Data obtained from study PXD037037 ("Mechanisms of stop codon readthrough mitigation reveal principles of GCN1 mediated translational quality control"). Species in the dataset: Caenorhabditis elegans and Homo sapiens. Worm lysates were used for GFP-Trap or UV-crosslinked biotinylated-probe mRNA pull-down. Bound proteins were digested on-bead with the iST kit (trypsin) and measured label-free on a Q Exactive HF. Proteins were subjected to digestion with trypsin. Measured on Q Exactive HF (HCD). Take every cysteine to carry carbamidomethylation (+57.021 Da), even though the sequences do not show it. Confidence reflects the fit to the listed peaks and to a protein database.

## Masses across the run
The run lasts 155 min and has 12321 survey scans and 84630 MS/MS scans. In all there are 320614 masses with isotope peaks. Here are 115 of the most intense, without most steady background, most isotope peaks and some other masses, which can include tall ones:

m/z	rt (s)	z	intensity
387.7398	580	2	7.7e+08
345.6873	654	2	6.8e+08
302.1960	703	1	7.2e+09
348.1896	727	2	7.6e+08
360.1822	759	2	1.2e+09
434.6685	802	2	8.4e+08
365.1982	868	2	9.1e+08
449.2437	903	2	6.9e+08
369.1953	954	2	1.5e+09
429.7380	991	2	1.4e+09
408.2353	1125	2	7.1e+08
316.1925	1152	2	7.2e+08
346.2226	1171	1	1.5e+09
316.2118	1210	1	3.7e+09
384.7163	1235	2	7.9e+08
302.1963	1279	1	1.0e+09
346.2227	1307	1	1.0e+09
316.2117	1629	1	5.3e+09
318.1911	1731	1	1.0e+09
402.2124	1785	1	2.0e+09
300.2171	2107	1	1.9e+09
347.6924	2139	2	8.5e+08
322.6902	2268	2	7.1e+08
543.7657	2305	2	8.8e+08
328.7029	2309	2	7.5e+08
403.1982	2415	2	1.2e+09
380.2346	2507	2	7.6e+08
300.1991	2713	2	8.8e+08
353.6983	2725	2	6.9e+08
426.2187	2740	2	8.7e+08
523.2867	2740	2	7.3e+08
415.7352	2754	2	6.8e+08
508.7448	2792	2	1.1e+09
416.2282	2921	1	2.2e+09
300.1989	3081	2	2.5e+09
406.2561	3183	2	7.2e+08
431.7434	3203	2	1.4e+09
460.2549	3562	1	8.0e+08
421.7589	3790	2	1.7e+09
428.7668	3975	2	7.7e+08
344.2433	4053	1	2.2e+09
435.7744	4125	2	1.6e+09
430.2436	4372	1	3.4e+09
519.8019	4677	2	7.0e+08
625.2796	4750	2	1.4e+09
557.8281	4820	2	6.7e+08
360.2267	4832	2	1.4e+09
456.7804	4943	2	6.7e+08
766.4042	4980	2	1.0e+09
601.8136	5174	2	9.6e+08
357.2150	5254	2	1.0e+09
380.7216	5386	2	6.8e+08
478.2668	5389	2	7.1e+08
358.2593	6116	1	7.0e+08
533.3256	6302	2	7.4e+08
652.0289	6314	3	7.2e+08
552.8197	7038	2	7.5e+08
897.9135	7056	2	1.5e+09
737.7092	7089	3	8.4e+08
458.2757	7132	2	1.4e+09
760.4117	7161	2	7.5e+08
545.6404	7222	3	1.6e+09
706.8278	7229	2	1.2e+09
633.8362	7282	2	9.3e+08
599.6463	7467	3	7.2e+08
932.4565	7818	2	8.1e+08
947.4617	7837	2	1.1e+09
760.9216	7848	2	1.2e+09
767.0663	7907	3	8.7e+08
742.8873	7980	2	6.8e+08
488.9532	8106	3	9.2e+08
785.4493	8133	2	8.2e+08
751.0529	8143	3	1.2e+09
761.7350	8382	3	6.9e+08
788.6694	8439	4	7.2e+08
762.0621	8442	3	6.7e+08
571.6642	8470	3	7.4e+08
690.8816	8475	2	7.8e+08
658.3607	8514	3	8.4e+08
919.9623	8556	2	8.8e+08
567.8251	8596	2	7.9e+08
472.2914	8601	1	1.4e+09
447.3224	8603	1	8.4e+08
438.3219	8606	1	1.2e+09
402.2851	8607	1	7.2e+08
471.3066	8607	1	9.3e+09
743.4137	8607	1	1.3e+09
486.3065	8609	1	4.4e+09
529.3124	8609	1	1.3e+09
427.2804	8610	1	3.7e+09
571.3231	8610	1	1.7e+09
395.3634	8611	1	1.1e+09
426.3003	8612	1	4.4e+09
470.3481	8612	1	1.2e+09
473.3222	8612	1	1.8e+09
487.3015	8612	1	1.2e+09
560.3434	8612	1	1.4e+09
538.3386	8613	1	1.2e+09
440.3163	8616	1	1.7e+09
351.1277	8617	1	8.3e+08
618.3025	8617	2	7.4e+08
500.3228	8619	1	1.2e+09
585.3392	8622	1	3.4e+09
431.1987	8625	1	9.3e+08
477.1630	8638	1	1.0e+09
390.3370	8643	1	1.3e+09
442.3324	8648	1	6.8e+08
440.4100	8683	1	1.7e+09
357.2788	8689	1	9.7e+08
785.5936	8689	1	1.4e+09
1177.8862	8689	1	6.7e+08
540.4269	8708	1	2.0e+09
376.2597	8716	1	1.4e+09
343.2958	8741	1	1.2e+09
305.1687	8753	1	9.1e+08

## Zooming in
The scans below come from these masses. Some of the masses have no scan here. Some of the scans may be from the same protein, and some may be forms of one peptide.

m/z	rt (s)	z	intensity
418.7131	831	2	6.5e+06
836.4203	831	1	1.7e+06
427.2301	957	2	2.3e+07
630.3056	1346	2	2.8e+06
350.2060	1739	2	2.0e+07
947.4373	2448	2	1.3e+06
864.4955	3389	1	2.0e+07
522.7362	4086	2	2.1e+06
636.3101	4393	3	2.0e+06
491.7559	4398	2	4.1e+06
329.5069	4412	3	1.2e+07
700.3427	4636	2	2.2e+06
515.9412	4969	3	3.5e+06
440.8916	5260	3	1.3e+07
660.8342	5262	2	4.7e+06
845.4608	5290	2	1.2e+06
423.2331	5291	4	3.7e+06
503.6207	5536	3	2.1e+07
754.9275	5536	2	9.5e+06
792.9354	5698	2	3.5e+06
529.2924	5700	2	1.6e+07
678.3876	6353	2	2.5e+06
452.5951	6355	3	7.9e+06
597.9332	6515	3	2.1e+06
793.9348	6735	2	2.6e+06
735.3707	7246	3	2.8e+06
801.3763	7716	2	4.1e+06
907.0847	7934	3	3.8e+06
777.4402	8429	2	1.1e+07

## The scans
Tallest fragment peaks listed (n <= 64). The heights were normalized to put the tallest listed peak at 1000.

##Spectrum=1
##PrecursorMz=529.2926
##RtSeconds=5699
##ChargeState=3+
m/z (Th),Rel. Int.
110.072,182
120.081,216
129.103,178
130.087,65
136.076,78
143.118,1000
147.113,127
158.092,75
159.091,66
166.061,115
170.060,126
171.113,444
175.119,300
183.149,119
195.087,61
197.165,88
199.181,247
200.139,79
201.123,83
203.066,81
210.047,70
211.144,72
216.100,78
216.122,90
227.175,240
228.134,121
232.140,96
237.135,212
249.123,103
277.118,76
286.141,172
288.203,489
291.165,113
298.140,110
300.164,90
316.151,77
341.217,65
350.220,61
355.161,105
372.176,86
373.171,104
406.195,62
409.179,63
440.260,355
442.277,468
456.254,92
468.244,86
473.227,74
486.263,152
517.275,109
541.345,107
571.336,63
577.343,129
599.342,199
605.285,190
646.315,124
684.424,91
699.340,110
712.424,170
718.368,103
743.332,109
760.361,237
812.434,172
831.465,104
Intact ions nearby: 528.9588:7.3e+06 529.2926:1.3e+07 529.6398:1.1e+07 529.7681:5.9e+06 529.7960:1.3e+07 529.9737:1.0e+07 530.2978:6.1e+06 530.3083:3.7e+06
Rank 1: KVEELLLNENDIR picked at isotope +1
Match probability: 99%
From: P-granule-associated novel protein 1 (pan-1, Q9U3A0)
Peak assignments: {"158.092": "y1-NH3", "175.119": "y1", "211.144": "b2-NH3", "288.203": "y2", "291.165": "b5-H2O++", "341.217": "int(LLN)", "372.176": "y6-NH3++", "468.244": "b4-H2O", "486.263": "b4", "517.275": "y4", "599.342": "b5", "646.315": "y5", "712.424": "b6", "743.332": "y6-NH3", "760.361": "y6"}

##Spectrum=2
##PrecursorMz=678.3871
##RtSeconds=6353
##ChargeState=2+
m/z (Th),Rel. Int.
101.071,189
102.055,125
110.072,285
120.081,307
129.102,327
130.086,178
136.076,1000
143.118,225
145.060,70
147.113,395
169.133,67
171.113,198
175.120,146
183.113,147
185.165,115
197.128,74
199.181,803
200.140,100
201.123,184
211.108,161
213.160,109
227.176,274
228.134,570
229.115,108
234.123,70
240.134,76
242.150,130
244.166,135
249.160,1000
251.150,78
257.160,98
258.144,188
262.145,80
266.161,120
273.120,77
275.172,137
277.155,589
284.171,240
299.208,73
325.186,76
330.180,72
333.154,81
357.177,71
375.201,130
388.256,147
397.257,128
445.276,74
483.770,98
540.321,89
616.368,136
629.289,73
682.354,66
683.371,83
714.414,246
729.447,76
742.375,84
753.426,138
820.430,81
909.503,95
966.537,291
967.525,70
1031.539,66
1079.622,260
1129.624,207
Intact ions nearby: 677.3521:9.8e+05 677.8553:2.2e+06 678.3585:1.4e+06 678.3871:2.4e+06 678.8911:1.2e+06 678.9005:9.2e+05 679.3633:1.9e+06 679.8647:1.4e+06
Rank 1: YLLGGVEQVIHK
Match probability: 99%
From: Eukaryotic translation initiation factor 5 (C37C3.2, Q22918)
Peak assignments: {"101.071": "Q immonium", "102.055": "E immonium", "110.072": "H immonium", "129.102": "y1-H2O", "130.086": "y1-NH3", "136.076": "Y immonium", "147.113": "y1", "228.134": "int(LGG)", "249.160": "a2", "266.161": "y2-H2O", "277.155": "b2", "284.171": "y2", "357.177": "int(VEQ)", "397.257": "y3", "483.770": "y9++", "540.321": "y10++", "753.426": "y6", "966.537": "y9", "1079.622": "y10"}
Probably mixed in: LISGQQIDILQK, charge 2, m/z 678.40; its peaks: b2 227.176, y2 275.172, y3 388.256, y5 616.368, y6 729.447, y10 1129.624

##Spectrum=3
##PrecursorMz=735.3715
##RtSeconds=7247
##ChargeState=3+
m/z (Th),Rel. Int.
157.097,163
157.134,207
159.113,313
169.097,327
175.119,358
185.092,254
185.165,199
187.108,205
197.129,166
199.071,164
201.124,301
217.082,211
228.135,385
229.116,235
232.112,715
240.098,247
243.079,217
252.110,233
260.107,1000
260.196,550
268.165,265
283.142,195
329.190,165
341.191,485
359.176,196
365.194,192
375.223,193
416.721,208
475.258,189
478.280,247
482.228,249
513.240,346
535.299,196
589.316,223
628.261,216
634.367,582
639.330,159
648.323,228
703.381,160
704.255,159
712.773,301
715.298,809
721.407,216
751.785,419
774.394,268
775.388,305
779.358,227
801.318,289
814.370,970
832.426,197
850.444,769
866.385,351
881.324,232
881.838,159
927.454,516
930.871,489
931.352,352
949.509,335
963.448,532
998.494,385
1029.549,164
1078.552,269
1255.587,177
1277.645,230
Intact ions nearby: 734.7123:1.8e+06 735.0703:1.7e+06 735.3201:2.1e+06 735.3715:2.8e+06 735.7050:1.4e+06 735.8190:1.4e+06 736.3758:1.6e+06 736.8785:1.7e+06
Rank 1: HNLLGVSEVEQAIVSDGDHGK
Match probability: 99%
From: Vacuolar protein sorting-associated protein 45 (vps-45, H2KYN0)
Peak assignments: {"157.097": "int(GV)", "187.108": "y2-NH3", "199.071": "int(SE-H2O)", "201.124": "int(EV-CO)", "217.082": "int(SE)", "228.135": "int(NL)", "229.116": "int(EV)", "252.110": "b2", "341.191": "y3", "365.194": "b3", "416.721": "b8-H2O++", "475.258": "b9++", "478.280": "b4", "513.240": "y5", "535.299": "b5", "628.261": "y6", "634.367": "b6", "639.330": "b12++", "703.381": "b7-H2O", "715.298": "y7", "721.407": "b7", "814.370": "y8", "832.426": "b8-H2O", "850.444": "b8", "927.454": "y9", "949.509": "b9", "998.494": "y10", "1078.552": "b10", "1255.587": "y12", "1277.645": "b12"}

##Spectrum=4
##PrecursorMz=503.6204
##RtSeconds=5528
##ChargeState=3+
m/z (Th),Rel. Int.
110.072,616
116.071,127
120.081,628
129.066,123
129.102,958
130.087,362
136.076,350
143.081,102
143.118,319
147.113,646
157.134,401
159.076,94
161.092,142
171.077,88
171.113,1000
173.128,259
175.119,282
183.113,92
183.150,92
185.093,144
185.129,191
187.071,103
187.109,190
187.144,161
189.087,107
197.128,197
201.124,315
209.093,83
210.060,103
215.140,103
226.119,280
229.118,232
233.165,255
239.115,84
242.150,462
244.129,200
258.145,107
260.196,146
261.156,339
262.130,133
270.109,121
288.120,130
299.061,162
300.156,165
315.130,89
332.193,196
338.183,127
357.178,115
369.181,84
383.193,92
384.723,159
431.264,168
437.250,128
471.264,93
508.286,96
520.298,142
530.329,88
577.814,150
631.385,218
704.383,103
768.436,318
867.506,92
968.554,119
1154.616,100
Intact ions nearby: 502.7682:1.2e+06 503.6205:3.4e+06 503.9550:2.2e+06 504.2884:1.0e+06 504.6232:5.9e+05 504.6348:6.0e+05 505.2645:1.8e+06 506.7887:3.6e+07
Rank 1: LGALDATVHTVVANK
Match probability: 99%
From: Protein disulfide-isomerase A6 homolog (pdi-6, Q11067)
Peak assignments: {"110.072": "H immonium", "129.066": "int(GA)", "129.102": "y1-H2O", "130.087": "y1-NH3", "143.118": "a2", "147.113": "y1", "157.134": "int(AL-CO)", "159.076": "int(DA-CO)", "171.113": "b2", "173.128": "int(TV-CO)", "183.113": "int(TV-H2O)", "185.129": "int(AL)", "187.071": "int(DA)", "201.124": "int(TV)", "229.118": "int(LD)", "239.115": "int(HT)", "242.150": "b3", "244.129": "y2-NH3", "261.156": "y2", "270.109": "int(DAT-H2O)", "288.120": "int(DAT)", "300.156": "int(ALD)", "332.193": "y3", "338.183": "int(TVH)", "357.178": "int(GALD)", "384.723": "y7++", "431.264": "y4", "437.250": "int(VHTV)", "520.298": "y10++", "530.329": "y5", "577.814": "y11++", "768.436": "y7", "867.506": "y8", "968.554": "y9", "1154.616": "y11"}

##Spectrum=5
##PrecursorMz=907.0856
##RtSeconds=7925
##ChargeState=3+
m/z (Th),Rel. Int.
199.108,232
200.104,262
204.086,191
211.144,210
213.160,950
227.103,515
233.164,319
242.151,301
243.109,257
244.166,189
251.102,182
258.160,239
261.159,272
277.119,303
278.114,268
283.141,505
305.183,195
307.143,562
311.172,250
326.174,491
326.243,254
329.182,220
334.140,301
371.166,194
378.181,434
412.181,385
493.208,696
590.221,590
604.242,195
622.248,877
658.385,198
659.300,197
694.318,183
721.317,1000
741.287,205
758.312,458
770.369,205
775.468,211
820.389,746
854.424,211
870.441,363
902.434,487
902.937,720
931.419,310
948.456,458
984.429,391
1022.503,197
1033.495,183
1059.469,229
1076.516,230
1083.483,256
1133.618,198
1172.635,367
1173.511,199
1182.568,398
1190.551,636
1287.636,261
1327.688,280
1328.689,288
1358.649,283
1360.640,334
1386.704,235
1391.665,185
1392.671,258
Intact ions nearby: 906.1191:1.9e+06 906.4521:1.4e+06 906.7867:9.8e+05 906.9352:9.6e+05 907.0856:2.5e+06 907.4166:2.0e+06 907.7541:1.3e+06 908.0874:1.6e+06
Rank 1: AQENM[Oxidation]PAPEVFEGINQQVVEDACK
Match probability: 99%
From: Protein disulfide-isomerase A6 homolog (pdi-6, Q11067)
Peak assignments: {"200.104": "b2", "307.143": "y2", "326.174": "int(PEV)", "334.140": "int(FEG)", "371.166": "int(NQQ)", "378.181": "y3", "493.208": "y4", "590.221": "b5", "604.242": "y5-H2O", "622.248": "y5", "659.300": "int(PEVFEG)", "694.318": "b7-CH4SO", "721.317": "y6", "741.287": "b7-NH3", "758.312": "b7", "820.389": "y7", "931.419": "y8-NH3", "948.456": "y8", "1059.469": "y9-NH3", "1076.516": "y9", "1083.483": "b10", "1173.511": "y10-NH3", "1190.551": "y10", "1360.640": "y12"}

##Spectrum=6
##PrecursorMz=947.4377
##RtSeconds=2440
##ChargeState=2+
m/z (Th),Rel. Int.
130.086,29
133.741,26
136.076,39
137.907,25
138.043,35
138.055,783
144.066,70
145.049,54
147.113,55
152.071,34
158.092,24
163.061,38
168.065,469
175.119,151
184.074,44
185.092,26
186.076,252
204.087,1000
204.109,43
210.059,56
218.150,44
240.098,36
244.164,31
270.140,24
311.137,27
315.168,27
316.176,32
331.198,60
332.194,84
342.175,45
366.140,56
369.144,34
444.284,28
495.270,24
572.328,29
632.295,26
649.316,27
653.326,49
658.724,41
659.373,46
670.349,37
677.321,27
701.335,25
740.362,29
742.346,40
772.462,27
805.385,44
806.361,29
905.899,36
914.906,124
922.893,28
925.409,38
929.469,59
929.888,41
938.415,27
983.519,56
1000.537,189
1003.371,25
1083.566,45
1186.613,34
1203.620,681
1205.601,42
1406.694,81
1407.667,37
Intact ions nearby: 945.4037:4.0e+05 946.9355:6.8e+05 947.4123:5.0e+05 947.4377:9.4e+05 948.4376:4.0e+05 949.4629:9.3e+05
Rank 1: NN[Glycan:HexNAc2Hex3]LSQISPK picked at isotope +1
Match probability: 90%
From: P-granule-associated novel protein 1 (pan-1, Q9U3A0)
Peak assignments: {"130.086": "y1-NH3", "138.055": "HexNAc fragment oxonium", "144.066": "HexNAc fragment oxonium", "147.113": "y1", "168.065": "HexNAc-2H2O oxonium", "185.092": "int(SP)", "186.076": "HexNAc-H2O oxonium", "204.087": "HexNAc oxonium", "244.164": "y2", "315.168": "int(NLS)", "331.198": "y3", "342.175": "b3", "366.140": "HexHexNAc oxonium", "444.284": "y4", "653.326": "b6-NH3", "659.373": "y6", "670.349": "b6", "740.362": "b7-NH3", "772.462": "y7", "1000.537": "Y0", "1203.620": "Y1", "1406.694": "Y2"}

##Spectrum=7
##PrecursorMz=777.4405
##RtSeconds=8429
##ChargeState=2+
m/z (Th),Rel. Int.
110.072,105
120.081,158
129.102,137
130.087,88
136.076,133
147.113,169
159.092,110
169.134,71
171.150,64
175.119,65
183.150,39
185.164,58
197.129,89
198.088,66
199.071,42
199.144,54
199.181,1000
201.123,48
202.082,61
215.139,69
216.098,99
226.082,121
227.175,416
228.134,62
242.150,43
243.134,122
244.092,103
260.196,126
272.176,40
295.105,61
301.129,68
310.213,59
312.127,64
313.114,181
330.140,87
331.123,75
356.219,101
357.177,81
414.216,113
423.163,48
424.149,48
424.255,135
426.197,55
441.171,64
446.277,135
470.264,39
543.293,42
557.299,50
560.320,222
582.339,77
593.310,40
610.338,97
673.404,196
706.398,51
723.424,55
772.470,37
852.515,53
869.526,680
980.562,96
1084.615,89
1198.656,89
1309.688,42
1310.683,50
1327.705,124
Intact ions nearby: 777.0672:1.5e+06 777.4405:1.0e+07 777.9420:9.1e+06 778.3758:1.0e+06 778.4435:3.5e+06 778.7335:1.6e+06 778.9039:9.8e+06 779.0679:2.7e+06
Rank 1: IIENSQPVLNWLK
Match probability: 99%
From: Eukaryotic translation initiation factor 5 (C37C3.2, Q22918)
Peak assignments: {"129.102": "y1-H2O", "130.087": "y1-NH3", "147.113": "y1", "159.092": "W immonium", "169.134": "int(PV-CO)", "197.129": "int(PV)", "198.088": "int(SQ-H2O)", "199.181": "a2", "202.082": "int(NS)", "215.139": "int(IE-CO)", "216.098": "int(SQ)", "226.082": "int(EN-H2O)", "227.175": "b2", "228.134": "int(LN)", "243.134": "int(IE)", "244.092": "int(EN)", "260.196": "y2", "301.129": "int(NW)", "310.213": "int(PVL)", "313.114": "int(ENS-H2O)", "330.140": "int(NSQ)", "331.123": "int(ENS)", "356.219": "b3", "357.177": "int(IEN)", "414.216": "int(LNW)", "424.255": "int(PVLN)", "446.277": "y3", "470.264": "b4", "543.293": "y4-NH3", "557.299": "b5", "560.320": "y4", "610.338": "int(PVLNW)", "673.404": "y5", "723.424": "int(PVLNWL)", "772.470": "y6", "869.526": "y7", "980.562": "y8-NH3", "1084.615": "y9", "1198.656": "y10", "1309.688": "y11-H2O", "1310.683": "y11-NH3", "1327.705": "y11"}

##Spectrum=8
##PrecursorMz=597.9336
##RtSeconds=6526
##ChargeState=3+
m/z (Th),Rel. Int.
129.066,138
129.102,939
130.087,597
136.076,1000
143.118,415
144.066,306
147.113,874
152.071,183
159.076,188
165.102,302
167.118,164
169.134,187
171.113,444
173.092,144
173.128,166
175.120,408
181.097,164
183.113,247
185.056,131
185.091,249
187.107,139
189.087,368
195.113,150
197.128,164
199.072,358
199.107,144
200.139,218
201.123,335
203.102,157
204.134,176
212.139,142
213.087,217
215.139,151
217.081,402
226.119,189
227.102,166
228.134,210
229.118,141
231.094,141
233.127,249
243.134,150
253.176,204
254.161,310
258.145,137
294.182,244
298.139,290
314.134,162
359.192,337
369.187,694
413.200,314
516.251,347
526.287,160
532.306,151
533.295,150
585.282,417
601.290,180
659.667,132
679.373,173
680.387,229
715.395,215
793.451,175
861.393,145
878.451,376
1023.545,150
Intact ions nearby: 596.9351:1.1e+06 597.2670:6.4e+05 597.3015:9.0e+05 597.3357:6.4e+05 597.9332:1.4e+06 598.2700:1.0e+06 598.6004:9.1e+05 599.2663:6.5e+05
Rank 1: no reliable match

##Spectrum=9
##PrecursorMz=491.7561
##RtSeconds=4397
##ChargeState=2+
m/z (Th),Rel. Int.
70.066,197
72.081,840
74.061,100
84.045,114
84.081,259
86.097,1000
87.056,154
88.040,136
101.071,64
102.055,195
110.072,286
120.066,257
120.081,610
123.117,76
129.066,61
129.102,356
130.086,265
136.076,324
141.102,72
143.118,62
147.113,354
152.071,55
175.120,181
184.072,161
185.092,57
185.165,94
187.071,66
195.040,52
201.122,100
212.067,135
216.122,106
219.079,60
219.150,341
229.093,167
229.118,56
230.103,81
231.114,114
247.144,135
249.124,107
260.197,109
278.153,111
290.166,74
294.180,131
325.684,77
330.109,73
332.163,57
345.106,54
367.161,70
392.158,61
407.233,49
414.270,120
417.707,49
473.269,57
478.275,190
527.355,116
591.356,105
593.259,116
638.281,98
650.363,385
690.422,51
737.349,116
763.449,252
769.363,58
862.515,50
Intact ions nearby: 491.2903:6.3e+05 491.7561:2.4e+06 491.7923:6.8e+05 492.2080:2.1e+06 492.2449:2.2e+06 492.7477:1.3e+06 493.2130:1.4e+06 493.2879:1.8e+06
Rank 1: NNYLAM[Oxidation]LK
Match probability: 99%
From: Protein disulfide-isomerase A6 homolog (pdi-6, Q11067)
Peak assignments: {"84.081": "K-NH3 immonium", "86.097": "L/I immonium", "87.056": "a1", "129.102": "y1-H2O", "130.086": "y1-NH3", "136.076": "Y immonium", "147.113": "y1", "212.067": "b2-NH3", "229.093": "b2", "260.197": "y2", "332.163": "int(LAM[Oxidation])", "392.158": "b3", "407.233": "y3", "414.270": "y4-CH4SO", "478.275": "y4", "527.355": "y5-CH4SO", "591.356": "y5", "690.422": "y6-CH4SO"}

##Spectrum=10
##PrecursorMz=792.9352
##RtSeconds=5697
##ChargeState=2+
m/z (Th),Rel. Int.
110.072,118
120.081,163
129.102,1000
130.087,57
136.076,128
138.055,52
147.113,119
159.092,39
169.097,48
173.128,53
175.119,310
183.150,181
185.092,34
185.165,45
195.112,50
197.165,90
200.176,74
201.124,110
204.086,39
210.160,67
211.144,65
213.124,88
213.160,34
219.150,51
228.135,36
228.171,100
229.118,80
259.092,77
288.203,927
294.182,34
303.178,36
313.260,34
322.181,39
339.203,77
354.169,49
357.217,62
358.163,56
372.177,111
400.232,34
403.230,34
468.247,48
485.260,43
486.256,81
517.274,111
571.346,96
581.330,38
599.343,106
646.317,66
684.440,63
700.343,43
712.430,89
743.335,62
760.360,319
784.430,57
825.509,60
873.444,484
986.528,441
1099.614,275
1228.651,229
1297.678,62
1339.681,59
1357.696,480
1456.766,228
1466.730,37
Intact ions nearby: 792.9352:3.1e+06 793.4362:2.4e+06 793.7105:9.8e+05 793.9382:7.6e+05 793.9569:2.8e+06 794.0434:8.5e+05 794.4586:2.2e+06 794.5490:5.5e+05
Rank 1: KVEELLLNENDIR
Match probability: 99%
From: P-granule-associated novel protein 1 (pan-1, Q9U3A0)
Peak assignments: {"175.119": "y1", "200.176": "a2", "201.124": "int(VE-CO)", "210.160": "b2-H2O", "211.144": "b2-NH3", "228.135": "int(LN)", "228.171": "b2", "229.118": "int(VE)", "259.092": "int(EE)", "288.203": "y2", "339.203": "b3-H2O", "354.169": "int(EEL-H2O)", "357.217": "b3", "358.163": "int(VEE)", "372.177": "int(EEL)", "403.230": "y3", "468.247": "b4-H2O", "485.260": "int(EELL)", "486.256": "b4", "517.274": "y4", "571.346": "a5", "581.330": "b5-H2O", "599.343": "b5", "646.317": "y5", "712.430": "b6", "743.335": "y6-NH3", "760.360": "y6", "825.509": "b7", "873.444": "y7", "986.528": "y8", "1099.614": "y9", "1228.651": "y10", "1339.681": "y11-H2O", "1357.696": "y11", "1456.766": "y12"}

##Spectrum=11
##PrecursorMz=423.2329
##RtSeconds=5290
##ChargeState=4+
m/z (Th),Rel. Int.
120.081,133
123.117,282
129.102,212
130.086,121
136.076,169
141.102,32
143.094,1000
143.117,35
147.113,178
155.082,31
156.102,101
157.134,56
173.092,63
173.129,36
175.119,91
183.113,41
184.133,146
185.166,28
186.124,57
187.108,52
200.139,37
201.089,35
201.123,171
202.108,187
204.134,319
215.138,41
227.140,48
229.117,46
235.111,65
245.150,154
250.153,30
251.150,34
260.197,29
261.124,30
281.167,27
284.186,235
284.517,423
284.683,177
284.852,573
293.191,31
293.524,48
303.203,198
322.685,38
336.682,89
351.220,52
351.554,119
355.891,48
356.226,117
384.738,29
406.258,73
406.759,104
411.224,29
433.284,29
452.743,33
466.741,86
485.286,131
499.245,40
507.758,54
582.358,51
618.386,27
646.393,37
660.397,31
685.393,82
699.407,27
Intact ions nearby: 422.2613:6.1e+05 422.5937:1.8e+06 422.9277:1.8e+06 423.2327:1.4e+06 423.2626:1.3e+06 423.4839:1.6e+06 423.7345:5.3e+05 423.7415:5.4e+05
Rank 1: YPHLVHGQLNDLVGK
Match probability: 90%
From: Hypoxia up-regulated protein 1 (CELE_T24H7.2, Q22758)
Peak assignments: {"129.102": "y1-H2O", "130.086": "y1-NH3", "136.076": "Y immonium", "147.113": "y1", "186.124": "y2-H2O", "187.108": "y2-NH3", "204.134": "y2", "261.124": "b2", "303.203": "y3", "466.741": "b8++"}

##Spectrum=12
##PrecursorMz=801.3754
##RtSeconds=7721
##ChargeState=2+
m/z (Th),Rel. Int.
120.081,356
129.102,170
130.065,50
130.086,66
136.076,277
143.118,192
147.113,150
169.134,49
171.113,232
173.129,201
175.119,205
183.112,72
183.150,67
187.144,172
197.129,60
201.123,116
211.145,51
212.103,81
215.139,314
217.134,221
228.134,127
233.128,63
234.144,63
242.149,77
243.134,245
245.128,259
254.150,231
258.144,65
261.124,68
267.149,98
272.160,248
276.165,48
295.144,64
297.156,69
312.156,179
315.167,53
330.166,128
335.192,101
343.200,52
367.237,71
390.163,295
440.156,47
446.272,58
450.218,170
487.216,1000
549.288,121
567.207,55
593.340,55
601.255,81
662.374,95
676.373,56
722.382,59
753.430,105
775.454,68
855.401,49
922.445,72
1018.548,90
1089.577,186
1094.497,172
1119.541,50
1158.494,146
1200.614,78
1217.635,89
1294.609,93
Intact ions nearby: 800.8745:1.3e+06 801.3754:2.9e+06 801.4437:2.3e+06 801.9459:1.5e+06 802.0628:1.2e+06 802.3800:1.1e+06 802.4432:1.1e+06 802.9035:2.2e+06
Rank 1: IESIGDMDM[Oxidation]FGLTR picked at isotope +1
Match probability: 90%
Runners-up: IESIGDM[Oxidation]DMFGLTR picked at isotope +1 [5%]
Positional isomers that this scan does not fully resolve.
From: P-granule-associated novel protein 1 (pan-1, Q9U3A0)
Peak assignments (best match): {"120.081": "F immonium", "175.119": "y1", "215.139": "a2", "243.134": "b2", "254.150": "int(GLT-H2O)", "258.144": "int(SIG)", "272.160": "int(GLT)", "276.165": "y2", "312.156": "b3-H2O", "330.166": "b3", "446.272": "y4", "593.340": "y5", "676.373": "y6-CH4SO", "855.401": "y7", "922.445": "y8-CH4SO", "1094.497": "y10-CH4SO", "1158.494": "y10", "1294.609": "y12-CH4SO"}

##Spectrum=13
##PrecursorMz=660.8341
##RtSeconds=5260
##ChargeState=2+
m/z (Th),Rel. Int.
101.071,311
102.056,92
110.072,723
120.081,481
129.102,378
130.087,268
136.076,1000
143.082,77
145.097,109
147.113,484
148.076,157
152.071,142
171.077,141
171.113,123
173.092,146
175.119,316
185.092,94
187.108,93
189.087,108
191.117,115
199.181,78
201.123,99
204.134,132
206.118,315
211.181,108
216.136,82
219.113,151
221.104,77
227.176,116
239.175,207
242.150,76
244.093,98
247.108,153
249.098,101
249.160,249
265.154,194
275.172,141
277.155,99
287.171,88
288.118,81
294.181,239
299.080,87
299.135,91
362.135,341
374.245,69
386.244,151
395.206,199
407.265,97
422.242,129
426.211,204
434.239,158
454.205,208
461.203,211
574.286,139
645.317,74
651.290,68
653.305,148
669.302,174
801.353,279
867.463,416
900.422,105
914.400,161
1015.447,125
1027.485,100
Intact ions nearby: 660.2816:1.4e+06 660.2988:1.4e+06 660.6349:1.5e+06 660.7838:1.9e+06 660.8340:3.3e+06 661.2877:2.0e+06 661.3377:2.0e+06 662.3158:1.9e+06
Rank 1: STQHPSFELFK
Match probability: 99%
From: Hypoxia up-regulated protein 1 (CELE_T24H7.2, Q22758)
Peak assignments: {"101.071": "Q immonium", "102.056": "E immonium", "110.072": "H immonium", "120.081": "F immonium", "129.102": "y1-H2O", "130.087": "y1-NH3", "147.113": "y1", "171.077": "b2-H2O", "189.087": "b2", "277.155": "y2-NH3", "294.181": "y2", "299.135": "b3-H2O", "407.265": "y3", "426.211": "a4", "434.239": "y7++", "454.205": "b4", "461.203": "int(PSFE)", "574.286": "int(PSFEL)", "867.463": "y7", "914.400": "b8", "1027.485": "b9"}

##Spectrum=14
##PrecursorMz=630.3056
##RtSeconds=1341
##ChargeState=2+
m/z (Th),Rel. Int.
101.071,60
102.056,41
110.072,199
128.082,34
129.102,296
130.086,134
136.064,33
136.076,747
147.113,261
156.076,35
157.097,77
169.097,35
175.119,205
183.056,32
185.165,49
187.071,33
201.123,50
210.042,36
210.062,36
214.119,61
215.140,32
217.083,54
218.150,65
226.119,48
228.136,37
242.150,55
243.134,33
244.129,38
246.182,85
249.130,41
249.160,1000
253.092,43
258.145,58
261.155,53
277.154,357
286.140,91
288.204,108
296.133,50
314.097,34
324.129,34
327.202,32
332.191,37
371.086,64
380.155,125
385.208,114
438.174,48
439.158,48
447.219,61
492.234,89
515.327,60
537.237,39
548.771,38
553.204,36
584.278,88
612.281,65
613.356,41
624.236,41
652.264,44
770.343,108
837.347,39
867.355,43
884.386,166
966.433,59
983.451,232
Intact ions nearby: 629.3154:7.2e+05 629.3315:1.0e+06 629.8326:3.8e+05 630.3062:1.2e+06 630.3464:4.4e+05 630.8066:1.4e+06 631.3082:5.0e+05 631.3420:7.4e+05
Rank 1: YIVNGEHDANK
Match probability: 99%
From: Eukaryotic translation initiation factor 5 (C37C3.2, Q22918)
Peak assignments: {"102.056": "E immonium", "110.072": "H immonium", "129.102": "y1-H2O", "130.086": "y1-NH3", "136.076": "Y immonium", "147.113": "y1", "187.071": "int(GE)", "214.119": "int(VN)", "244.129": "y2-NH3", "249.160": "a2", "253.092": "int(HD)", "261.155": "y2", "277.154": "b2", "324.129": "int(GEH)", "327.202": "int(IVN)", "332.191": "y3", "438.174": "int(NGEH)", "439.158": "int(GEHD)", "447.219": "y4", "492.234": "y9++", "548.771": "y10++", "584.278": "y5", "770.343": "y7", "867.355": "y8-NH3", "884.386": "y8", "966.433": "y9-NH3", "983.451": "y9"}

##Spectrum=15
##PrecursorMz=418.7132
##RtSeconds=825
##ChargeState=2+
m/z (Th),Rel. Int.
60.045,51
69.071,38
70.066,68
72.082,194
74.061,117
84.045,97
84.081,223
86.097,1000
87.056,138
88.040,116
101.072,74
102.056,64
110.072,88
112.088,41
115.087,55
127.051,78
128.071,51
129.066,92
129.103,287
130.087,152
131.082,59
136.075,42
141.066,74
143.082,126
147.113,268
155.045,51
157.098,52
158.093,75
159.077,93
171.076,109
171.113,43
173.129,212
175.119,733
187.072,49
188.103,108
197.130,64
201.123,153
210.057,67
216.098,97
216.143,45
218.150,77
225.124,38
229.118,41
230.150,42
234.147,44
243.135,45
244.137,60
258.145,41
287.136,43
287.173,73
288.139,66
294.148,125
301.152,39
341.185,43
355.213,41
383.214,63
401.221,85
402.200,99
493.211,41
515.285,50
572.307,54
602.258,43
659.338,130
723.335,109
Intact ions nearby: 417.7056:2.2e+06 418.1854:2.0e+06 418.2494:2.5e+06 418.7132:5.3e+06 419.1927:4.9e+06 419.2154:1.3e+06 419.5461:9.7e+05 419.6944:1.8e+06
Rank 1: ISNVEM[Oxidation]K
Match probability: 98%
From: P-granule-associated novel protein 1 (pan-1, Q9U3A0)
Peak assignments: {"60.045": "S immonium", "72.082": "V immonium", "84.045": "E-H2O immonium", "84.081": "K-NH3 immonium", "86.097": "L/I immonium", "87.056": "N immonium", "102.056": "E immonium", "129.103": "y1-H2O", "130.087": "y1-NH3", "147.113": "y1", "173.129": "a2", "201.123": "b2", "230.150": "y2-CH4SO", "287.173": "a3", "294.148": "y2", "301.152": "int(SNV)", "572.307": "y5-CH4SO", "659.338": "y6-CH4SO", "723.335": "y6"}

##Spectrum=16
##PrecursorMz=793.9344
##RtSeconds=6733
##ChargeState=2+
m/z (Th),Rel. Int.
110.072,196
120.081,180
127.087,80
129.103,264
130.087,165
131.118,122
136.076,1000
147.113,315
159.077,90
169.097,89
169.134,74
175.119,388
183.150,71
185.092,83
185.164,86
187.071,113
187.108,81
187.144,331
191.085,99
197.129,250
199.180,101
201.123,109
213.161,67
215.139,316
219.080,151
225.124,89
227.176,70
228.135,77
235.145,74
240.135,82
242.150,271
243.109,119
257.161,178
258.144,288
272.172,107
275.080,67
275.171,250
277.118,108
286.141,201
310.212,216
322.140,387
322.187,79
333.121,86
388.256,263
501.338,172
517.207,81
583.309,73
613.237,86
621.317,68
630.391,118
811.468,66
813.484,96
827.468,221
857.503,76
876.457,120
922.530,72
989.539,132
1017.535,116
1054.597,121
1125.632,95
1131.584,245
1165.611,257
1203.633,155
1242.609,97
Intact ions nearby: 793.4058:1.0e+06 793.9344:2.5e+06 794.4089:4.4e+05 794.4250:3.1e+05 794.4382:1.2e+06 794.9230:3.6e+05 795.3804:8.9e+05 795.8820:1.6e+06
Rank 1: LTLQNCNLEIIQK
Match probability: 99%
From: P-granule-associated novel protein 1 (pan-1, Q9U3A0)
Peak assignments: {"129.103": "y1-H2O", "130.087": "y1-NH3", "147.113": "y1", "187.144": "a2", "197.129": "b2-H2O", "215.139": "b2", "257.161": "y2-H2O", "258.144": "y2-NH3", "275.171": "y2", "310.212": "b3-H2O", "388.256": "y3", "501.338": "y4", "517.207": "int(CNLE)", "621.317": "y10-H2O++", "857.503": "y7", "1017.535": "y8", "1131.584": "y9", "1242.609": "y10-NH3"}

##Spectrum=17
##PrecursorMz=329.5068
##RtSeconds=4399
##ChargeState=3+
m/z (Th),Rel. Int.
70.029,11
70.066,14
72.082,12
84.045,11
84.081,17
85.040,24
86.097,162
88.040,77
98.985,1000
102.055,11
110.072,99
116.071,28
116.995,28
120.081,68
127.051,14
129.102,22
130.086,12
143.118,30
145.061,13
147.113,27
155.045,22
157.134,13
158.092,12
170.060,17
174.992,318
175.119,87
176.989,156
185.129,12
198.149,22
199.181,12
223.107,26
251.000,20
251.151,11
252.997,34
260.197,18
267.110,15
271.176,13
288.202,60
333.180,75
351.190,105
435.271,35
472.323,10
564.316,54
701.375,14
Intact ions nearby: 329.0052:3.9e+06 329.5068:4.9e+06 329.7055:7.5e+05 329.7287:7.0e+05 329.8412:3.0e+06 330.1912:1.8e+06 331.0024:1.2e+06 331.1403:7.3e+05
Rank 1: DGIHEFLR
Match probability: 99%
From: Protein disulfide-isomerase A6 homolog (pdi-6, Q11067)
Peak assignments: {"84.045": "E-H2O immonium", "86.097": "L/I immonium", "88.040": "a1", "102.055": "E immonium", "110.072": "H immonium", "120.081": "F immonium", "145.061": "a2", "155.045": "b2-H2O", "158.092": "y1-NH3", "175.119": "y1", "271.176": "y2-NH3", "288.202": "y2", "351.190": "y5++", "435.271": "y3", "564.316": "y4", "701.375": "y5"}

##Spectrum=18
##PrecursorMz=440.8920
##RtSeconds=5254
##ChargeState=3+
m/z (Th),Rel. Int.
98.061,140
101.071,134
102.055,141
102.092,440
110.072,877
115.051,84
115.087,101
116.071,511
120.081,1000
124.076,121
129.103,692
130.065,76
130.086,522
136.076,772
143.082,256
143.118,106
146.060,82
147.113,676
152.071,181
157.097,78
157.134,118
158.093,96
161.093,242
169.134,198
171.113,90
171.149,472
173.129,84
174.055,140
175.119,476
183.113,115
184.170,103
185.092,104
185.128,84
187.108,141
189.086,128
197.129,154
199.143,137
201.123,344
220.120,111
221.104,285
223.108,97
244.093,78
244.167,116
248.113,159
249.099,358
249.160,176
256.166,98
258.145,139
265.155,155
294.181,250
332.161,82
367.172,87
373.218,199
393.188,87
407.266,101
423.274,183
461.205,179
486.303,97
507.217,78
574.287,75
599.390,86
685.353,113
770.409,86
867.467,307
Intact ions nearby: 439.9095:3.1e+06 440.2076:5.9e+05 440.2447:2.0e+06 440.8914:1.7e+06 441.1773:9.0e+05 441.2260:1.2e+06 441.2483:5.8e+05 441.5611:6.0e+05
The same neutral mass as scan 13, at another charge and at about the same time. Recurring here: scan 13's b2, y1, y2, y3 and y7.
Rank 1: STQHPSFELFK
Match probability: 99%
From: Hypoxia up-regulated protein 1 (CELE_T24H7.2, Q22758)
Peak assignments: {"101.071": "Q immonium", "102.055": "E immonium", "110.072": "H immonium", "120.081": "F immonium", "129.103": "y1-H2O", "130.086": "y1-NH3", "147.113": "y1", "161.093": "a2", "189.086": "b2", "294.181": "y2", "332.161": "int(PSF)", "367.172": "int(TQH)", "407.266": "y3", "461.205": "int(PSFE)", "574.287": "int(PSFEL)", "770.409": "y6", "867.467": "y7"}

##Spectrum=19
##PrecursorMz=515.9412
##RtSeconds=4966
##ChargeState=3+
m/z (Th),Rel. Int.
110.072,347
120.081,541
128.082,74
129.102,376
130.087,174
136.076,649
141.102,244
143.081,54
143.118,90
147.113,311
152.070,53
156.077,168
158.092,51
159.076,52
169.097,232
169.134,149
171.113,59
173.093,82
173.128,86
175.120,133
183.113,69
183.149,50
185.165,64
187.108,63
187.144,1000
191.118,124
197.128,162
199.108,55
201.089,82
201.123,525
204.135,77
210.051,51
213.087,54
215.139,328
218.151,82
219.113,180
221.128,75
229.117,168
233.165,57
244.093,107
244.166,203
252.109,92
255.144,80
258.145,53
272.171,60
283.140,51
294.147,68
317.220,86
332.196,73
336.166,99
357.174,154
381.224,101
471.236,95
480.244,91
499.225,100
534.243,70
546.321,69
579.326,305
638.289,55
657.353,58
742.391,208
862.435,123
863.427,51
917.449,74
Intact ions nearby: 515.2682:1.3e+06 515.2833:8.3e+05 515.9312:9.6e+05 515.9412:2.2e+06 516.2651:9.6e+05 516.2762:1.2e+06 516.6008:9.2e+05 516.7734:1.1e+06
Rank 1: TLFAANSVYPTHPK
Match probability: 90%
From: Hypoxia up-regulated protein 1 (CELE_T24H7.2, Q22758)
Peak assignments: {"110.072": "H immonium", "120.081": "F immonium", "129.102": "y1-H2O", "130.087": "y1-NH3", "136.076": "Y immonium", "143.081": "int(AA)", "147.113": "y1", "169.097": "int(SV-H2O)", "171.113": "int(PT-CO)", "187.108": "int(SV)", "187.144": "a2", "191.118": "y3++", "197.128": "b2-H2O", "199.108": "int(PT)", "215.139": "b2", "219.113": "int(FA)", "244.166": "y2", "332.196": "int(LFA)", "336.166": "int(PTH)", "381.224": "y3", "579.326": "y5", "742.391": "y6"}

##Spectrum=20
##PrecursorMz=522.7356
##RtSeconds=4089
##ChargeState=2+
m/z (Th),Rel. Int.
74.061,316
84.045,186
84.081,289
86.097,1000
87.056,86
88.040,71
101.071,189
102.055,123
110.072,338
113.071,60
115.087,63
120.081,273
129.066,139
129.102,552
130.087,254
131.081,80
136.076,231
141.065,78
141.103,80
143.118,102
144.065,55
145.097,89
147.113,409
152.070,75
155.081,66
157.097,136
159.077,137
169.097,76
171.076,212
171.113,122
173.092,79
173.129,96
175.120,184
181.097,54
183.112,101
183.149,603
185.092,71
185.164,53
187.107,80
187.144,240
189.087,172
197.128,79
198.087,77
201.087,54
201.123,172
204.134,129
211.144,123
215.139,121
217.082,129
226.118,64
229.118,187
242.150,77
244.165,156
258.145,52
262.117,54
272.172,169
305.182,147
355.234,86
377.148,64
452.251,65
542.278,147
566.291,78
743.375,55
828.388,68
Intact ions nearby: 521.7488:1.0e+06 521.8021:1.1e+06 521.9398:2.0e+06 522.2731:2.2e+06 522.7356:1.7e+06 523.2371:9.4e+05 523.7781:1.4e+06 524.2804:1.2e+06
Rank 1: TDDFNFTGK
Match probability: 99%
From: Hypoxia up-regulated protein 1 (CELE_T24H7.2, Q22758)
Peak assignments: {"74.061": "a1", "84.081": "K-NH3 immonium", "87.056": "N immonium", "88.040": "D immonium", "120.081": "F immonium", "129.102": "y1-H2O", "130.087": "y1-NH3", "147.113": "y1", "187.107": "y2-NH3", "189.087": "a2", "204.134": "y2", "217.082": "b2", "305.182": "y3", "377.148": "int(DFN)", "452.251": "y4", "566.291": "y5", "828.388": "y7"}

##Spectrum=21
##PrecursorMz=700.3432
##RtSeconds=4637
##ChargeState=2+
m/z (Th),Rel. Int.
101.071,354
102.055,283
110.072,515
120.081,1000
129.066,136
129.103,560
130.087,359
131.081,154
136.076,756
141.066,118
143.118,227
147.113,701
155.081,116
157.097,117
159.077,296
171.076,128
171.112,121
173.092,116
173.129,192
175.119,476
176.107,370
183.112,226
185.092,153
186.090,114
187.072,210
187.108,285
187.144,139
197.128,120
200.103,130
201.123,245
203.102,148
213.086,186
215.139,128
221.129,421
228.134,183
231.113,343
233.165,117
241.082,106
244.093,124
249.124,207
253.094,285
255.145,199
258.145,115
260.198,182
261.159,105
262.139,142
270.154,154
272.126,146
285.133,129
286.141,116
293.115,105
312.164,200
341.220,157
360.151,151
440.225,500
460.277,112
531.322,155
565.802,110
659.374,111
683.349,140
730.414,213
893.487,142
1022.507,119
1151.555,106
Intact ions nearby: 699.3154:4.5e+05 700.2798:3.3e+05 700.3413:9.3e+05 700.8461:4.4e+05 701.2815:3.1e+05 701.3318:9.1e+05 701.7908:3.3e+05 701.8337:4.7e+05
Rank 1: FTEEYAQAAEIK
Match probability: 99%
From: Hypoxia up-regulated protein 1 (CELE_T24H7.2, Q22758)
Peak assignments: {"101.071": "Q immonium", "102.055": "E immonium", "120.081": "F immonium", "129.103": "y1-H2O", "130.087": "y1-NH3", "136.076": "Y immonium", "147.113": "y1", "221.129": "a2", "231.113": "b2-H2O", "249.124": "b2", "260.198": "y2", "272.126": "int(AAE)", "360.151": "b3-H2O", "460.277": "y4", "531.322": "y5", "659.374": "y6", "730.414": "y7", "893.487": "y8", "1022.507": "y9", "1151.555": "y10"}

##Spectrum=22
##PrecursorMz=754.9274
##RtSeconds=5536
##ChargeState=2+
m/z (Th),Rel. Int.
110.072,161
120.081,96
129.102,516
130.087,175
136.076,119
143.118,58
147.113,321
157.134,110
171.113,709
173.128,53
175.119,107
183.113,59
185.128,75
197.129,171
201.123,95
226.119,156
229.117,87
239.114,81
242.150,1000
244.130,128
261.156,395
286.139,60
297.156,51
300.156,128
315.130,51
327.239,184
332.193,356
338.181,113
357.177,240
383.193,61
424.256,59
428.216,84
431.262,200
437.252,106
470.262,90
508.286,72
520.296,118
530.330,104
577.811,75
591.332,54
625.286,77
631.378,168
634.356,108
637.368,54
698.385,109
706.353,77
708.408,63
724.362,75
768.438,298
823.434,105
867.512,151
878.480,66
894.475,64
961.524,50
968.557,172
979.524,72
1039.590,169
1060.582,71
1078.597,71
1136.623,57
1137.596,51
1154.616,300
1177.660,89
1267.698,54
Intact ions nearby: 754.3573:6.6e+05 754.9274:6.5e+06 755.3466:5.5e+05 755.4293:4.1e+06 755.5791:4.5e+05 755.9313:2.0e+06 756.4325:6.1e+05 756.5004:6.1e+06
Same neutral mass as scan 4, in a different charge state and at about the same time. The peaks in common include that scan's y4, y5, y7, y8, y9, y10++, y11 and y11++.
Rank 1: LGALDATVHTVVANK
Match probability: 99%
From: Protein disulfide-isomerase A6 homolog (pdi-6, Q11067)
Peak assignments: {"110.072": "H immonium", "129.102": "y1-H2O", "130.087": "y1-NH3", "143.118": "a2", "147.113": "y1", "157.134": "int(AL-CO)", "171.113": "b2", "173.128": "int(TV-CO)", "183.113": "int(TV-H2O)", "185.128": "int(AL)", "201.123": "int(TV)", "229.117": "int(LD)", "239.114": "int(HT)", "242.150": "b3", "244.130": "y2-NH3", "261.156": "y2", "300.156": "int(ALD)", "332.193": "y3", "338.181": "int(TVH)", "357.177": "int(GALD)", "431.262": "y4", "437.252": "int(VHTV)", "470.262": "b5", "520.296": "y10++", "530.330": "y5", "577.811": "y11++", "631.378": "y6", "634.356": "y12++", "698.385": "y14++", "768.438": "y7", "867.512": "y8", "878.480": "b9", "968.557": "y9", "979.524": "b10", "1039.590": "y10", "1060.582": "b11-H2O", "1078.597": "b11", "1137.596": "y11-NH3", "1154.616": "y11", "1177.660": "b12", "1267.698": "y12"}

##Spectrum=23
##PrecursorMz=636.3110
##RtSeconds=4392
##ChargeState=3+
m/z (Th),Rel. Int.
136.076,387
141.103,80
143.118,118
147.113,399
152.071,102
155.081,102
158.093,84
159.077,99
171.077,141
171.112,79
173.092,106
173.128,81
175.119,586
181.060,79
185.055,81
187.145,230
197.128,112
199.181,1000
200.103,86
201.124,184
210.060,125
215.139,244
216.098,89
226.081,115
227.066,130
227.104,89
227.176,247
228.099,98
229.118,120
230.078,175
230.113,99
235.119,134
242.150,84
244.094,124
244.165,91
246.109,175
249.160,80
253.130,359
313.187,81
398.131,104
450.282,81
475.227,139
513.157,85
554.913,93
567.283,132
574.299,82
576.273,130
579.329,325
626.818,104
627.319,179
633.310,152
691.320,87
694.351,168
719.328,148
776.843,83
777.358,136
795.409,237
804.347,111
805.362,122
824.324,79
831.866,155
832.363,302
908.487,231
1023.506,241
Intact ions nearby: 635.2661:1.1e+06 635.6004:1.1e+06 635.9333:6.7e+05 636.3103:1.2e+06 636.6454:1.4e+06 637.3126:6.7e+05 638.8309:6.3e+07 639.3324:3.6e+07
Rank 1: LIQDGDNQDLTDERFK
Match probability: 99%
From: Probable acyl-coenzyme A oxidase acox-1.5 (acox-1.5, P34355)
Peak assignments: {"147.113": "y1", "199.181": "a2", "227.176": "b2", "450.282": "y3", "567.283": "y9-H2O++", "579.329": "y4", "633.310": "y10++", "694.351": "y5", "719.328": "y12++", "776.843": "y13++", "795.409": "y6", "831.866": "y14-H2O++", "832.363": "y14-NH3++", "908.487": "y7", "1023.506": "y8"}

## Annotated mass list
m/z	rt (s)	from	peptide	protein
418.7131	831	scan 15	ISNVEM[Oxidation]K	pan-1
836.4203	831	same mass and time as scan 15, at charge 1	ISNVEM[Oxidation]K	pan-1
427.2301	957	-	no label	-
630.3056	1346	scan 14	YIVNGEHDANK	C37C3.2
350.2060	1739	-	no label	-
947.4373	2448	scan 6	NN[Glycan:HexNAc2Hex3]LSQISPK picked at isotope +1	pan-1
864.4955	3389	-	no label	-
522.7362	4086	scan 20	TDDFNFTGK	Hypoxia up-regulated protein 1 (Q22758)
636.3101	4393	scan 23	LIQDGDNQDLTDERFK	acox-1.5
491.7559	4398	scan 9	NNYLAM[Oxidation]LK	pdi-6
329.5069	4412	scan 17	DGIHEFLR	pdi-6
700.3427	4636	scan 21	FTEEYAQAAEIK	Hypoxia up-regulated protein 1 (Q22758)
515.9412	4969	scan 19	TLFAANSVYPTHPK	Hypoxia up-regulated protein 1 (Q22758)
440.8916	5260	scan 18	STQHPSFELFK	Hypoxia up-regulated protein 1 (Q22758)
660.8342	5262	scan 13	STQHPSFELFK	Hypoxia up-regulated protein 1 (Q22758)
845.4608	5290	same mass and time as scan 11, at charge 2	YPHLVHGQLNDLVGK	Hypoxia up-regulated protein 1 (Q22758)
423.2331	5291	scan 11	YPHLVHGQLNDLVGK	Hypoxia up-regulated protein 1 (Q22758)
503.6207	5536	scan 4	LGALDATVHTVVANK	pdi-6
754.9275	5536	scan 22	LGALDATVHTVVANK	pdi-6
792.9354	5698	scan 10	KVEELLLNENDIR	pan-1
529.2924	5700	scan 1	KVEELLLNENDIR picked at isotope +1	pan-1
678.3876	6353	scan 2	YLLGGVEQVIHK	C37C3.2
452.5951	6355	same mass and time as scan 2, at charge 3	YLLGGVEQVIHK	C37C3.2
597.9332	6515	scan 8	no label	-
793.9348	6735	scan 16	LTLQNCNLEIIQK	pan-1
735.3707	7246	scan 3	HNLLGVSEVEQAIVSDGDHGK	vps-45
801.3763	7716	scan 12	IESIGDMDM[Oxidation]FGLTR picked at isotope +1 (site uncertain)	pan-1
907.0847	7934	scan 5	AQENM[Oxidation]PAPEVFEGINQQVVEDACK	pdi-6
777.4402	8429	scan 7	IIENSQPVLNWLK	C37C3.2

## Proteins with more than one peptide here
- Scans 1, 6, 10, 12, 15 and 16: 5 peptides of P-granule-associated novel protein 1 (pan-1, Q9U3A0). These scans cover residues 176-188, 204-216, 259-265, 304-317 and 329-337 of its 594 residues.
- Scans 2, 7 and 14: 3 peptides of Eukaryotic translation initiation factor 5 (C37C3.2, Q22918). These scans cover residues 74-84, 300-311 and 358-370 of its 436 residues.
- Scans 4, 5, 9, 17 and 22: 4 peptides of Protein disulfide-isomerase A6 homolog (pdi-6, Q11067). These scans cover residues 217-231, 272-295, 317-324 and 382-389 of its 440 residues.
- Scans 11, 13, 18, 19, 20 and 21: 5 peptides of Hypoxia up-regulated protein 1 (CELE_T24H7.2, Q22758). These scans cover residues 83-108, 151-162, 459-472 and 839-847 of its 925 residues.